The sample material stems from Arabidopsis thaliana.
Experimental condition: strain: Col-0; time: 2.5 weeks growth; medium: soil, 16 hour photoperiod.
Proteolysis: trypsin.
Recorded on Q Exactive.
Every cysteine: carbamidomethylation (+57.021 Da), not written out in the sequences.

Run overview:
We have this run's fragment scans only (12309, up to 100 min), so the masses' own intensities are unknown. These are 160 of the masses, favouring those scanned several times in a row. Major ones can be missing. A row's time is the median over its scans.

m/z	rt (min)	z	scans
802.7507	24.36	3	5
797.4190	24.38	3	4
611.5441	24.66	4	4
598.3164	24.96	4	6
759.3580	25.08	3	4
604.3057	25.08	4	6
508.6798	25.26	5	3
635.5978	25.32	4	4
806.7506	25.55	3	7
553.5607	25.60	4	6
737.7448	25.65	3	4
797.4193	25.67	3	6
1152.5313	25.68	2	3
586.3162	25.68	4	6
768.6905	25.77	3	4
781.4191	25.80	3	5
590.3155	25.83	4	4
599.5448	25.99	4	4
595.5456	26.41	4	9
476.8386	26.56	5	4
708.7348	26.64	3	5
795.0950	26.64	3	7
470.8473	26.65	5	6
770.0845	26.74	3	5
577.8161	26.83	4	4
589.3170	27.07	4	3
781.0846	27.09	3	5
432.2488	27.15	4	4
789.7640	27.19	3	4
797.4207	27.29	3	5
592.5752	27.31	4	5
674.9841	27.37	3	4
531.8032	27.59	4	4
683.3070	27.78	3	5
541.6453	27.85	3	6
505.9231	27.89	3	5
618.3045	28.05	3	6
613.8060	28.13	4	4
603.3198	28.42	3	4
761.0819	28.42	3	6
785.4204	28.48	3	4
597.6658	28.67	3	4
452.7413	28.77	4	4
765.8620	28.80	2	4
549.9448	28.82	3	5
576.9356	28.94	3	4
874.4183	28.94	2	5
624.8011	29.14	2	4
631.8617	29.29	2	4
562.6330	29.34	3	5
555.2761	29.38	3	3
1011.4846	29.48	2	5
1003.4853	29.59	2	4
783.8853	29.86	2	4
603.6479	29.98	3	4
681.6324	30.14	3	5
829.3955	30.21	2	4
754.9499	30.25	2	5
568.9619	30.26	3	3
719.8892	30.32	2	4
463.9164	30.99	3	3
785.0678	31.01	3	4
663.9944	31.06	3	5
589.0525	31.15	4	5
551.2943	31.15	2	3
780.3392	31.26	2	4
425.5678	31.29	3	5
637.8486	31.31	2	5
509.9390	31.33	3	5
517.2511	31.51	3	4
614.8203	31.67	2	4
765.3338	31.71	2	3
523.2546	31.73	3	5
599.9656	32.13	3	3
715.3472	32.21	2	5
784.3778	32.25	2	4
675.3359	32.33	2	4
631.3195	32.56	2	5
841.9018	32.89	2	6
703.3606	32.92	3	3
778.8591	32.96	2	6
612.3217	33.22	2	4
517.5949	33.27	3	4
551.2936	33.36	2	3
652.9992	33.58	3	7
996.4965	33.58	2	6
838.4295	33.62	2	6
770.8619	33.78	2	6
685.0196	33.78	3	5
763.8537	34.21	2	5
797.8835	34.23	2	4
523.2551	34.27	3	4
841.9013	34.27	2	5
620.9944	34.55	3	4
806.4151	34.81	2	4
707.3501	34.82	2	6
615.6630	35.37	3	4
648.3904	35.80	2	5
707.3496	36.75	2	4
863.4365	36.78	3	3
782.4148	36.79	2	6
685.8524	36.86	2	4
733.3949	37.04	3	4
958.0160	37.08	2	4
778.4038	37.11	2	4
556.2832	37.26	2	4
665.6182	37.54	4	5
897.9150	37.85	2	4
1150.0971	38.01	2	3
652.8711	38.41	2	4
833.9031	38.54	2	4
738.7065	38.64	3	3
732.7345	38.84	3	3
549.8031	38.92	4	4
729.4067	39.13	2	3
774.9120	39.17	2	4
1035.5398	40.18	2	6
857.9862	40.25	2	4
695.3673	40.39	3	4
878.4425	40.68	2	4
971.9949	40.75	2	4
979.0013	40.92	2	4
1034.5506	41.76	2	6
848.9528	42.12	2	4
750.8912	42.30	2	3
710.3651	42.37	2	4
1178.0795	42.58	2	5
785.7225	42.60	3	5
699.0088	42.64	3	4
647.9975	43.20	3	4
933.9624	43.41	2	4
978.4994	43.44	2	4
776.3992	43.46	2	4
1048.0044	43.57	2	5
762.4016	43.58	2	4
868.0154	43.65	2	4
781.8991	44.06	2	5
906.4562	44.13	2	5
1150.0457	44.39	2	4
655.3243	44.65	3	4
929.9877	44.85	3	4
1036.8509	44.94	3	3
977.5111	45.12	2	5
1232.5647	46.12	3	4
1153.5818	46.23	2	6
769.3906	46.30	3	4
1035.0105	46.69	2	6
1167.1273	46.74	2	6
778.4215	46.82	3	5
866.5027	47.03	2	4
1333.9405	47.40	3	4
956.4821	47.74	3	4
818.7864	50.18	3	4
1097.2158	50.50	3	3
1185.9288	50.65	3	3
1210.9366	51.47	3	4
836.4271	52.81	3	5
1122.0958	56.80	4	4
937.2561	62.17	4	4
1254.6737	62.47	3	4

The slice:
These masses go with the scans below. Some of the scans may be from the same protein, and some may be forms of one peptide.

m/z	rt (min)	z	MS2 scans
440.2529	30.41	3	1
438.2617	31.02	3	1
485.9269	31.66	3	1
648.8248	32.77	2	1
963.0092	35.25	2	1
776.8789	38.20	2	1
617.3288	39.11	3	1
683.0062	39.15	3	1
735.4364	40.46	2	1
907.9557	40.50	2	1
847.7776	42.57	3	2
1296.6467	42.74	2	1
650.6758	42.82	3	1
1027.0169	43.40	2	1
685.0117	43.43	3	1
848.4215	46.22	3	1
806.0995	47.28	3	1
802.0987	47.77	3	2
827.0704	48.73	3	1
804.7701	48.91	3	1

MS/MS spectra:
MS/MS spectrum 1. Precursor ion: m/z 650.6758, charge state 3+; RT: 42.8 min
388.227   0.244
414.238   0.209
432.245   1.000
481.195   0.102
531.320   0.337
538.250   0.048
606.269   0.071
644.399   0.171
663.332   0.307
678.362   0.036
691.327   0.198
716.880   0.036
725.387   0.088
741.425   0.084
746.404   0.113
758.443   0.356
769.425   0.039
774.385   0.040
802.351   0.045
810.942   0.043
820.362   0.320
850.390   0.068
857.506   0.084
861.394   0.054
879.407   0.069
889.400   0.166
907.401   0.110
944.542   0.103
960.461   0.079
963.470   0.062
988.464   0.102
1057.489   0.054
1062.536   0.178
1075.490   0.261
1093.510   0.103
Assigned peaks: y4 432.245, y5 +V 531.320, y6 +L 644.399, y7 +N 758.443, y8 +V 857.506, y9 +S 944.542, b4 481.195, b6 +PL 691.327, b7 +E 820.362, b8 +S 907.401, b10 +VS 1093.510, y4-H2O 414.238, y7-NH3 741.425, y13-NH3²⁺ 678.362, b7-H2O 802.351, b8-H2O 889.400, b9-H2O 988.464, b10-H2O 1075.490, a6 663.332, a8 879.407
Candidate: DVIEPLESVSVNLVPTSK + an aluminium ion in place of three protons (+23.958 Da) (site open) (confidence 0.90)
From: PsbP-like protein 1, chloroplastic (PPL1, P82538)

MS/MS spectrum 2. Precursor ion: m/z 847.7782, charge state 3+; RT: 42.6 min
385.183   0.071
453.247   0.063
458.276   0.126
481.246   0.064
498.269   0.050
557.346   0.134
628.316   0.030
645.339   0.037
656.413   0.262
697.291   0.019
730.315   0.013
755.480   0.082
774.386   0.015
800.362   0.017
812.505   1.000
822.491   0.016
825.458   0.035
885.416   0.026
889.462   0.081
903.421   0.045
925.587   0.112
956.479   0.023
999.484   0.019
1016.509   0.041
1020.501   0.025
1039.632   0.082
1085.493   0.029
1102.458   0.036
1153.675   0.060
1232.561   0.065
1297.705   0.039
Assigned peaks: y4 458.276, y5 +V 557.346, y6 +V 656.413, y7 +V 755.480, y8 +G 812.505, y9 +I 925.587, y10 +N 1039.632, y11 +N 1153.675, b5 385.183, b6 +L 498.269, b7 +F 645.339, b8 +E 774.386, b9 +E 903.421, b10 +L 1016.509, b6-NH3 481.246, b7-NH3 628.316, b9-H2O 885.416, b10-NH3 999.484
Candidate: AGANALFEELNNGSNNIGVVVSPVR (confidence 0.99)
From: PsbP domain-containing protein 2, chloroplastic (PPD2, Q8VY52)

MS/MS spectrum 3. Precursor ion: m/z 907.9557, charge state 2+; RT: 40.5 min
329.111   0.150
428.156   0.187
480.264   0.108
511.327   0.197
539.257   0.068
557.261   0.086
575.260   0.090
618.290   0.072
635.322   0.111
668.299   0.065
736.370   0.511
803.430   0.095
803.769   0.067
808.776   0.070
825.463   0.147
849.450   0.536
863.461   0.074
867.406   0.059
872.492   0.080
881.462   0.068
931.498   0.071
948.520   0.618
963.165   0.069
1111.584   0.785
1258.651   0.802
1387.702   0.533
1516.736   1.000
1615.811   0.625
Assigned peaks: y5 635.322, y6 +T 736.370, y7 +I 849.450, y8 +V 948.520, y9 +Y 1111.584, y10 +F 1258.651, y11 +E 1387.702, y12 +E 1516.736, y13 +V 1615.811, b5 557.261, b7 +FY 867.406, y5-NH3 618.290, y8-NH3 931.498, b5-H2O 539.257
Candidate: AQVEEFYVITW[Trp->Kynurenin]NSPK (confidence 0.85) / none of these (confidence 0.15)
From: Photosystem I reaction center subunit II-1, chloroplastic (psaD1, Q9S7H1) (or a close relative)

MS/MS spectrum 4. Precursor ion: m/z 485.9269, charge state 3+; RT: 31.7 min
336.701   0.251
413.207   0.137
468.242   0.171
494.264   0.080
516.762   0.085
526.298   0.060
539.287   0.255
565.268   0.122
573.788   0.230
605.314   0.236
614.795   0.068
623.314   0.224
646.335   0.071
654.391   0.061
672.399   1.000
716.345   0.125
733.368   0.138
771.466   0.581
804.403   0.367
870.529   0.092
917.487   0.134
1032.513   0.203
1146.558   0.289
Assigned peaks: y4 468.242, y5 +H 605.314, y6 +Q 733.368, y7 +A 804.403, y8 +L 917.487, y9 +D 1032.513, y9²⁺ 516.762, y10 +N 1146.558, y10²⁺ 573.788, y11²⁺ +V 623.314, b5 539.287, y6-NH3 716.345, y10-NH3²⁺ 565.268, y11-NH3²⁺ 614.795, b12-H2O²⁺ 646.335
Candidate: PLVNDLAQHYTGK (confidence 0.99)
From: Thioredoxin M2, chloroplastic (TRXM2, Q9SEU8)

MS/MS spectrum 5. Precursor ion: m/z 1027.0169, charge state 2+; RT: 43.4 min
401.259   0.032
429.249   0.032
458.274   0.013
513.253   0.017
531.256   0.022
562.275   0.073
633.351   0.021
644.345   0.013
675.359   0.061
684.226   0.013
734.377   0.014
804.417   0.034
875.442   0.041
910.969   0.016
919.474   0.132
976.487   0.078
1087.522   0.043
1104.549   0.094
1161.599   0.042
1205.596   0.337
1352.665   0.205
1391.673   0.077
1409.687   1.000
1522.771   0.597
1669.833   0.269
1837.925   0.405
Assigned peaks: y4 562.275, y5 +I 675.359, y7 +AE 875.442, y8 +T 976.487, y9 +Q 1104.549, y10 +T 1205.596, y11 +F 1352.665, y12 +G 1409.687, y13 +L 1522.771, y14 +F 1669.833, y16 +PA 1837.925, y16²⁺ 919.474, b5 531.256, b6 +L 644.345, y9-NH3 1087.522, y12-H2O 1391.673, b5-H2O 513.253, int. PAFL 429.249
Candidate: SQPAFLGFTQTAEIWNSR (confidence 0.99)
From: Light-harvesting complex-like protein OHP1, chloroplastic (OHP1, O81208)

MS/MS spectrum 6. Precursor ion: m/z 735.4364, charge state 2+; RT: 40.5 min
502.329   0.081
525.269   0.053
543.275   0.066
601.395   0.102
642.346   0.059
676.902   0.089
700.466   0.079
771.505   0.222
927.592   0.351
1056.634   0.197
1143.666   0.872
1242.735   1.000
Assigned peaks: y4 502.329, y5 +V 601.395, y6 +V 700.466, y7 +A 771.505, y9 +GV 927.592, y10 +E 1056.634, y11 +S 1143.666, y12 +V 1242.735, b5 543.275, y13-H2O²⁺ 676.902, b5-H2O 525.269
Candidate: VQVSEGVAVVELLK (confidence 0.99)
From: hypothetical protein (AXX17_At5g14380, A0A384L8F9)

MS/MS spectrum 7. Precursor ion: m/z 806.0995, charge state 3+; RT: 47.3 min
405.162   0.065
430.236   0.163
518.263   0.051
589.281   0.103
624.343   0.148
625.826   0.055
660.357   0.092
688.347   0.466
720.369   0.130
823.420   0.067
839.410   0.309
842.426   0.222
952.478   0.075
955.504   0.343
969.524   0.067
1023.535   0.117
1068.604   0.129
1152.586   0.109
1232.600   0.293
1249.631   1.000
Assigned peaks: y7 839.410, y8 +L 952.478, y9 +A 1023.535, y10 +E 1152.586, y11 +P 1249.631, b3 +WAM[Oxidation] 405.162, b5 +LA 589.281, b6 +V 688.347, b8 +PG 842.426, b9 +I 955.504, b10 +L 1068.604, y11-NH3 1232.600, a6 660.357
Candidate: WAM[Oxidation]LAVPGILVPEALGYGNW[Oxidation]VK (confidence 0.45) / W[Oxidation]AMLAVPGILVPEALGYGNW[Oxidation]VK (confidence 0.25) / none of these (confidence 0.30)
Too few site-determining ions to place the modification firmly.
From: Chlorophyll a-b binding protein 6, chloroplastic (LHCA1, Q01667), if the peptide is right

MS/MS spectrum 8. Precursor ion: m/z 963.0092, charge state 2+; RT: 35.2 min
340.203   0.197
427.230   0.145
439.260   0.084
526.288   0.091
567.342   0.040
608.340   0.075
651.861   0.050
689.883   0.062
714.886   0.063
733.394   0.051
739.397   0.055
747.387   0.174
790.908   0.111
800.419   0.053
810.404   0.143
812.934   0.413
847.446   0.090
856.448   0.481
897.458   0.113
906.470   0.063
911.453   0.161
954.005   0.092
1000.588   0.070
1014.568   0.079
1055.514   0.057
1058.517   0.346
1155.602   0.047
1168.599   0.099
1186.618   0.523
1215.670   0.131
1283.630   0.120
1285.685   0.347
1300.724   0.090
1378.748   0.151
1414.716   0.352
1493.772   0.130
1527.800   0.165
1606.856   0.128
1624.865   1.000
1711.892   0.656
Assigned peaks: y7 810.404, y8 +T 911.453, y9 +F 1058.517, y10 +K 1186.618, y11 +V 1285.685, y12 +E 1414.716, y13 +I 1527.800, y14 +P 1624.865, y14²⁺ 812.934, y15 +S 1711.892, y15²⁺ 856.448, b7 739.397, b9 +KF 1014.568, b12 +TGK 1300.724, b13²⁺ +Q 714.886, b16²⁺ +SYD 897.458, y10-H2O 1168.599, y14-H2O 1606.856, y15-H2O²⁺ 847.446, b11-NH3 1155.602, p-H2O²⁺ 954.005
Candidate: NVSPIEVKFTGKQSYDL (confidence 0.99)
From: Photosystem I reaction center subunit II-1, chloroplastic (psaD1, Q9S7H1) (or a close relative)

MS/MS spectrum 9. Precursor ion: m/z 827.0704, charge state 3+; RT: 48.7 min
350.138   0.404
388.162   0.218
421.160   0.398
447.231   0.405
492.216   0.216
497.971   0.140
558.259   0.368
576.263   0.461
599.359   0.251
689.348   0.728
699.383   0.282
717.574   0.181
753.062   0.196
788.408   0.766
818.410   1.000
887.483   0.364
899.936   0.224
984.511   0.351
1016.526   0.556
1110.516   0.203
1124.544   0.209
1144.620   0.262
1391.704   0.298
Assigned peaks: y5 576.263, y6 +I 689.348, y7 +V 788.408, y8 +V 887.483, y9 +E 1016.526, y14²⁺ 818.410, y15²⁺ +Y 899.936, b3 +DAY 350.138, y5-H2O 558.259
Candidate: DAYAFLYPFGW[Trp->Kynurenin]QEVVIEGQDK (confidence 0.35) / none of these (confidence 0.65)
From: PsbP-like protein 1, chloroplastic (PPL1, P82538), if the peptide is right

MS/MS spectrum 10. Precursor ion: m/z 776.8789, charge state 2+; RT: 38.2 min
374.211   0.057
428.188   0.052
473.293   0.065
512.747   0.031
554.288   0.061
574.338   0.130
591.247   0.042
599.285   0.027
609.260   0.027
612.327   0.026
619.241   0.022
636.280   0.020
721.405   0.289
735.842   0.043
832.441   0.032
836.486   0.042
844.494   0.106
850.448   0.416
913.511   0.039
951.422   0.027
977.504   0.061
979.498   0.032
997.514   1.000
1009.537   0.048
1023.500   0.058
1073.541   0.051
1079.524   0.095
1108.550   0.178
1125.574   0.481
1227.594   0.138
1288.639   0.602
Assigned peaks: y4 473.293, y5 +T 574.338, y6 +F 721.405, y7 +E 850.448, y8 +F 997.514, y9 +Q 1125.574, y10 +Y 1288.639, b3 +TYY 428.188, y7-H2O 832.441, y8-H2O 979.498, y9-NH3 1108.550, y9-H2O²⁺ 554.288
Candidate: TYYQFEFTVQAR (confidence 0.99)
From: PsbP-like protein 1, chloroplastic (PPL1, P82538)

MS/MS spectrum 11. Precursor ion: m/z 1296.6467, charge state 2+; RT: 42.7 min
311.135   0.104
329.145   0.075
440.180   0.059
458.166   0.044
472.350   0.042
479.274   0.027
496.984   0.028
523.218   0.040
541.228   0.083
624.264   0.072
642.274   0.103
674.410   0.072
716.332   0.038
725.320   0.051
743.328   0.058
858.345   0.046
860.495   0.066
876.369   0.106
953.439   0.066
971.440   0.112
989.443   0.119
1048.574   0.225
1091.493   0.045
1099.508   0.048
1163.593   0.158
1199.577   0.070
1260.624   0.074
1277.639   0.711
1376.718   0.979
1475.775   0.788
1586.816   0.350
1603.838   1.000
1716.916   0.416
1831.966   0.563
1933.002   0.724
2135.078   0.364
Assigned peaks: y4 472.350, y6 +DS 674.410, y7 +W 860.495, y9 +ST 1048.574, y10 +D 1163.593, y11 +N 1277.639, y12 +V 1376.718, y13 +V 1475.775, y14 +Q 1603.838, y15 +I 1716.916, y16 +D 1831.966, y17 +T 1933.002, y19 +TT 2135.078, b3 +EAQ 329.145, b8 876.369, b9 +I 989.443, y11-NH3 1260.624, y14-NH3 1586.816, b3-H2O 311.135, b4-H2O 440.180, b5-H2O 541.228, b6-H2O 642.274, b7-H2O 743.328, b8-H2O 858.345, b9-H2O 971.440, b10-H2O 1099.508
Candidate: EAQETTTDIQVVNDSTWDSLVLK (confidence 0.99)
From: Thioredoxin M2, chloroplastic (TRXM2, Q9SEU8)

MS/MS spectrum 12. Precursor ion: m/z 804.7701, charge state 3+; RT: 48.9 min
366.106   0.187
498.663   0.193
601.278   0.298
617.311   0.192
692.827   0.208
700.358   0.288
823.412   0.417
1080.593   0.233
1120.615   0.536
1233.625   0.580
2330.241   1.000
Assigned peaks: y7 823.412, y11 1233.625, y11²⁺ 617.311, b5 601.278, b6 +V 700.358, b10 1080.593
Candidate: [Formyl]-WAMLAVPGILVPEALGYGNWVK (confidence 0.25) / none of these (confidence 0.75)
From: Chlorophyll a-b binding protein 6, chloroplastic (LHCA1, Q01667), if the peptide is right

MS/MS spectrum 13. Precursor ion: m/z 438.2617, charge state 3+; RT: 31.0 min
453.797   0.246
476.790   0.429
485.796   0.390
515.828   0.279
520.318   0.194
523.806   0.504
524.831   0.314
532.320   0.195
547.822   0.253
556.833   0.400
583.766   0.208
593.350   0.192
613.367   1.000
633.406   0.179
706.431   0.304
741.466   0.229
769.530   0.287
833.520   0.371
Assigned peaks: y4 520.318, y5 +I 633.406, y7 +TV 833.520, y8²⁺ +H 485.796, y10²⁺ +AA 556.833, y11²⁺ +I 613.367, y8-CH4SO²⁺ 453.797, y8-H2O²⁺ 476.790, y10-CH4SO²⁺ 524.831, y10-H2O²⁺ 547.822
Candidate: SIAAHTVILLM[Oxidation]K (confidence 0.99)
From: 2-C-methyl-D-erythritol 2,4-cyclodiphosphate synthase, chloroplastic (ISPF, Q9CAK8)

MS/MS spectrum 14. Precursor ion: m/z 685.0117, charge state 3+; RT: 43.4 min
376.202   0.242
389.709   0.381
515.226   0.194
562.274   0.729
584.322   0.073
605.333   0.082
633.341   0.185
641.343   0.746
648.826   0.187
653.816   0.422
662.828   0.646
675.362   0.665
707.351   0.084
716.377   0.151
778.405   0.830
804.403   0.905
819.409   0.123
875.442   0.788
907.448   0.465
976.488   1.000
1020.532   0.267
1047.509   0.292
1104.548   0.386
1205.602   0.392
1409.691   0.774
The same neutral mass as scan 5, in a different charge state and at about the same time. Shared peaks include that scan's y4, y5, y7, y8, y9, y10 and y12.
Assigned peaks: y4 562.274, y5 +I 675.362, y6 +E 804.403, y7 +A 875.442, y8 +T 976.488, y9 +Q 1104.548, y10 +T 1205.602, y12 +GF 1409.691, int. PAFLGF 633.341
Candidate: SQPAFLGFTQTAEIWNSR (confidence 0.90)
From: Light-harvesting complex-like protein OHP1, chloroplastic (OHP1, O81208)

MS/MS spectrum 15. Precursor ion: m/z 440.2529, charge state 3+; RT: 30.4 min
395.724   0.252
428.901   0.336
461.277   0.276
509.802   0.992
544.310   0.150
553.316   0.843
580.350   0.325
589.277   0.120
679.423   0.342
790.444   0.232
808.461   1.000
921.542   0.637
Relative to scan 8, this peptide measures about 606.27 Da lighter. Shifted by that mass, divided by the ion's charge: scan 8's y10 to 580.350 (y5 here), y11 to 679.423 (y6 here), y12 to 808.461 (y7 here), y13 to 921.542 (y8 here), y14²⁺ to 509.802 (y9²⁺ here).
Assigned peaks: y5 580.350, y6 +V 679.423, y7 +E 808.461, y8 +I 921.542, y8²⁺ 461.277, y9²⁺ +P 509.802, y10²⁺ +S 553.316, y7-H2O 790.444, y7-H2O²⁺ 395.724, y10-H2O²⁺ 544.310
Candidate: NVSPIEVKFTGK (confidence 0.99)
From: Photosystem I reaction center subunit II-1, chloroplastic (psaD1, Q9S7H1) (or a close relative)

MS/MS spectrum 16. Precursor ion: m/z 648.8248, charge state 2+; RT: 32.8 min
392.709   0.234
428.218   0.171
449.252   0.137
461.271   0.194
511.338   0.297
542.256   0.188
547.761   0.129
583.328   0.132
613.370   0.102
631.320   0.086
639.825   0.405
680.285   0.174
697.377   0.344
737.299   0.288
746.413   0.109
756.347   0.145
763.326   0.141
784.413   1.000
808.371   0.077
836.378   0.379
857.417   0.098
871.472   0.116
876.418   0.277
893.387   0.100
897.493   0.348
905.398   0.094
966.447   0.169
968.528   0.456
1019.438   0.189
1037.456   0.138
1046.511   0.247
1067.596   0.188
Assigned peaks: y4 461.271, y7 +D[Cation:Al]GV 756.347, b4 428.218, b6 +ID[Cation:Al] 680.285, b7 +G 737.299, b8 +V 836.378, b10 +SN 1037.456, y9-H2O 966.447, y10-H2O²⁺ 547.761, b9-H2O 905.398, b10-H2O 1019.438, p-H2O²⁺ 639.825
Candidate: ALQDIDGVSNLK, carrying an aluminium ion in place of three protons (+23.958 Da) at an undetermined site (confidence 0.90)
From: hypothetical protein (AXX17_At5g14380, A0A384L8F9)

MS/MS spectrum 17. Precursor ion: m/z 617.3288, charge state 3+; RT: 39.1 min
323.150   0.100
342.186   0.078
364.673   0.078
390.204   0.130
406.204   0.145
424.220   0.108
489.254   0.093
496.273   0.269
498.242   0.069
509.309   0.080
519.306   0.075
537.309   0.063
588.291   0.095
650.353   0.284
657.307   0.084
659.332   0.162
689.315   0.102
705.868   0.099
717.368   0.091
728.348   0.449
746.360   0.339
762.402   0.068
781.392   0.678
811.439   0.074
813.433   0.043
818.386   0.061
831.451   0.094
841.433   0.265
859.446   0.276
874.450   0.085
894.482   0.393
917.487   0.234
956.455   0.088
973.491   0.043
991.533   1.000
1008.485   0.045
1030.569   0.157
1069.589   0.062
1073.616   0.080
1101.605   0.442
Assigned peaks: y4 390.204, y6 +FI 650.353, y7 +M 781.392, y8 +L 894.482, y9 +P 991.533, y9²⁺ 496.273, b3 +ANH 323.150, b6 +PPA 588.291, b7 +A 659.332, b8 +S 746.360, b9 +L 859.446, b11 +PL 1069.589, b8-H2O 728.348, b8-H2O²⁺ 364.673, b9-H2O 841.433, a9 831.451, int. PLM 342.186, int. PPAAS 424.220, int. PLMF 489.254, int. PPAASL 537.309, int. PLMFID 717.368
Candidate: ANHPPAASLPLMFIDGAK (confidence 0.99)
From: HPP transmembrane region domain-containing protein (Q8LAK4)

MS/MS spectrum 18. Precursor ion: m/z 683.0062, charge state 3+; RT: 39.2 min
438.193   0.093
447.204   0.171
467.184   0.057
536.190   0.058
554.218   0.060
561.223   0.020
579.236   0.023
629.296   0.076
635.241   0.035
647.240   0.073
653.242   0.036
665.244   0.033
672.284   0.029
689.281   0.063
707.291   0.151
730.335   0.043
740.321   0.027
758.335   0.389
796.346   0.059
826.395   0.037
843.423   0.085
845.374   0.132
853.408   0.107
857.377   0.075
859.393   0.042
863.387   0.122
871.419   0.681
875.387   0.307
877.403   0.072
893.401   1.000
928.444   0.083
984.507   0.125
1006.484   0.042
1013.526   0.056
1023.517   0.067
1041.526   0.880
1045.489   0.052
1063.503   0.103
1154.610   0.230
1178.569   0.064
Assigned peaks: -
Candidate: unidentified

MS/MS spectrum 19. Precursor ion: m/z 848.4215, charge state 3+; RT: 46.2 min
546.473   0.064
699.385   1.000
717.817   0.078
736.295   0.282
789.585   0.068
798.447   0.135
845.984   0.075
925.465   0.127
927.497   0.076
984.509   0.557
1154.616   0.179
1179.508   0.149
Assigned peaks: y6 699.385, y7 +V 798.447, y8 +E 927.497, y9 +G 984.509, y11 +GL 1154.616, b12 1179.508
Candidate: LDGSAPGDFGFDPLGLGEVPANLER (confidence 0.90)
From: Chlorophyll a-b binding protein 6, chloroplastic (LHCA1, Q01667)

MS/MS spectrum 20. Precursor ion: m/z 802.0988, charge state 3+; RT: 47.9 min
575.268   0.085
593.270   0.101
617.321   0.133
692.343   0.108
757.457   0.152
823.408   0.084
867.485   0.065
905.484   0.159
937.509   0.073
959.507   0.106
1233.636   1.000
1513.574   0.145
Assigned peaks: y7 823.408, y11 1233.636, y11²⁺ 617.321, b5 593.270, b6 +V 692.343, b9 +PGI 959.507, b5-H2O 575.268
Candidate: W[Trp->Kynurenin]AM[Oxidation]LAVPGILVPEALGYGNWVK (confidence 0.35) / none of these (confidence 0.65)
From: Chlorophyll a-b binding protein 6, chloroplastic (LHCA1, Q01667), if the peptide is right

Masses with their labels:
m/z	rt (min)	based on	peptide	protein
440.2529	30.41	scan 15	NVSPIEVKFTGK	psaD1 (or a close relative)
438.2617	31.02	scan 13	SIAAHTVILLM[Oxidation]K	ISPF
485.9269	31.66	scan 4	PLVNDLAQHYTGK	TRXM2
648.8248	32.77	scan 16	ALQDIDGVSNLK, carrying an aluminium ion in place of three protons (+23.958 Da) at an undetermined site	hypothetical protein (A0A384L8F9)
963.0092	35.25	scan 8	NVSPIEVKFTGKQSYDL	psaD1 (or a close relative)
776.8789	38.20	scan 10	TYYQFEFTVQAR	PPL1
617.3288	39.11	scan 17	ANHPPAASLPLMFIDGAK	HPP transmembrane region domain-containing protein (Q8LAK4)
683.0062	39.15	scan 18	unassigned	-
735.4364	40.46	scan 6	VQVSEGVAVVELLK	hypothetical protein (A0A384L8F9)
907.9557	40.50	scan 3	AQVEEFYVITW[Trp->Kynurenin]NSPK	psaD1 (or a close relative)
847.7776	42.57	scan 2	AGANALFEELNNGSNNIGVVVSPVR	PPD2
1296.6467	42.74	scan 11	EAQETTTDIQVVNDSTWDSLVLK	TRXM2
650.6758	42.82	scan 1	DVIEPLESVSVNLVPTSK and an aluminium ion in place of three protons (+23.958 Da), position not fixed by the fragments	PPL1
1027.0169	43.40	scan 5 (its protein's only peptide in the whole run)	SQPAFLGFTQTAEIWNSR	OHP1 (rests on one peptide)
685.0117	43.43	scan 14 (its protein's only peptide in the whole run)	SQPAFLGFTQTAEIWNSR	OHP1 (rests on one peptide)
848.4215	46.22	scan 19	LDGSAPGDFGFDPLGLGEVPANLER	LHCA1
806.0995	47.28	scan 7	WAM[Oxidation]LAVPGILVPEALGYGNW[Oxidation]VK (only a guess)	LHCA1, if the peptide is right
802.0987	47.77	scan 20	W[Trp->Kynurenin]AM[Oxidation]LAVPGILVPEALGYGNWVK (only a guess)	LHCA1, if the peptide is right
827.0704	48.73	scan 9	DAYAFLYPFGW[Trp->Kynurenin]QEVVIEGQDK (only a guess)	PPL1, if the peptide is right
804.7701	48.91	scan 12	[Formyl]-WAMLAVPGILVPEALGYGNWVK (only a guess)	LHCA1, if the peptide is right

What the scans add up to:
- Scans 1 and 10: 2 peptides of PsbP-like protein 1, chloroplastic (PPL1, P82538). These scans cover residues 113-130 and 172-183 of its 230 residues. Scan 9 may belong here too.
- Scans 3, 8 and 15: 3 peptides of Photosystem I reaction center subunit II-1, chloroplastic (psaD1, Q9S7H1). These scans cover residues 92-106 and 192-208 of its 208 residues. Each could also come from a close relative.
- Scans 4 and 11: 2 peptides of Thioredoxin M2, chloroplastic (TRXM2, Q9SEU8). These scans cover residues 74-96 and 118-130 of its 186 residues.
- Scans 6 and 16: 2 peptides of hypothetical protein (AXX17_At5g14380, A0A384L8F9). These scans cover residues 114-139 of its 178 residues.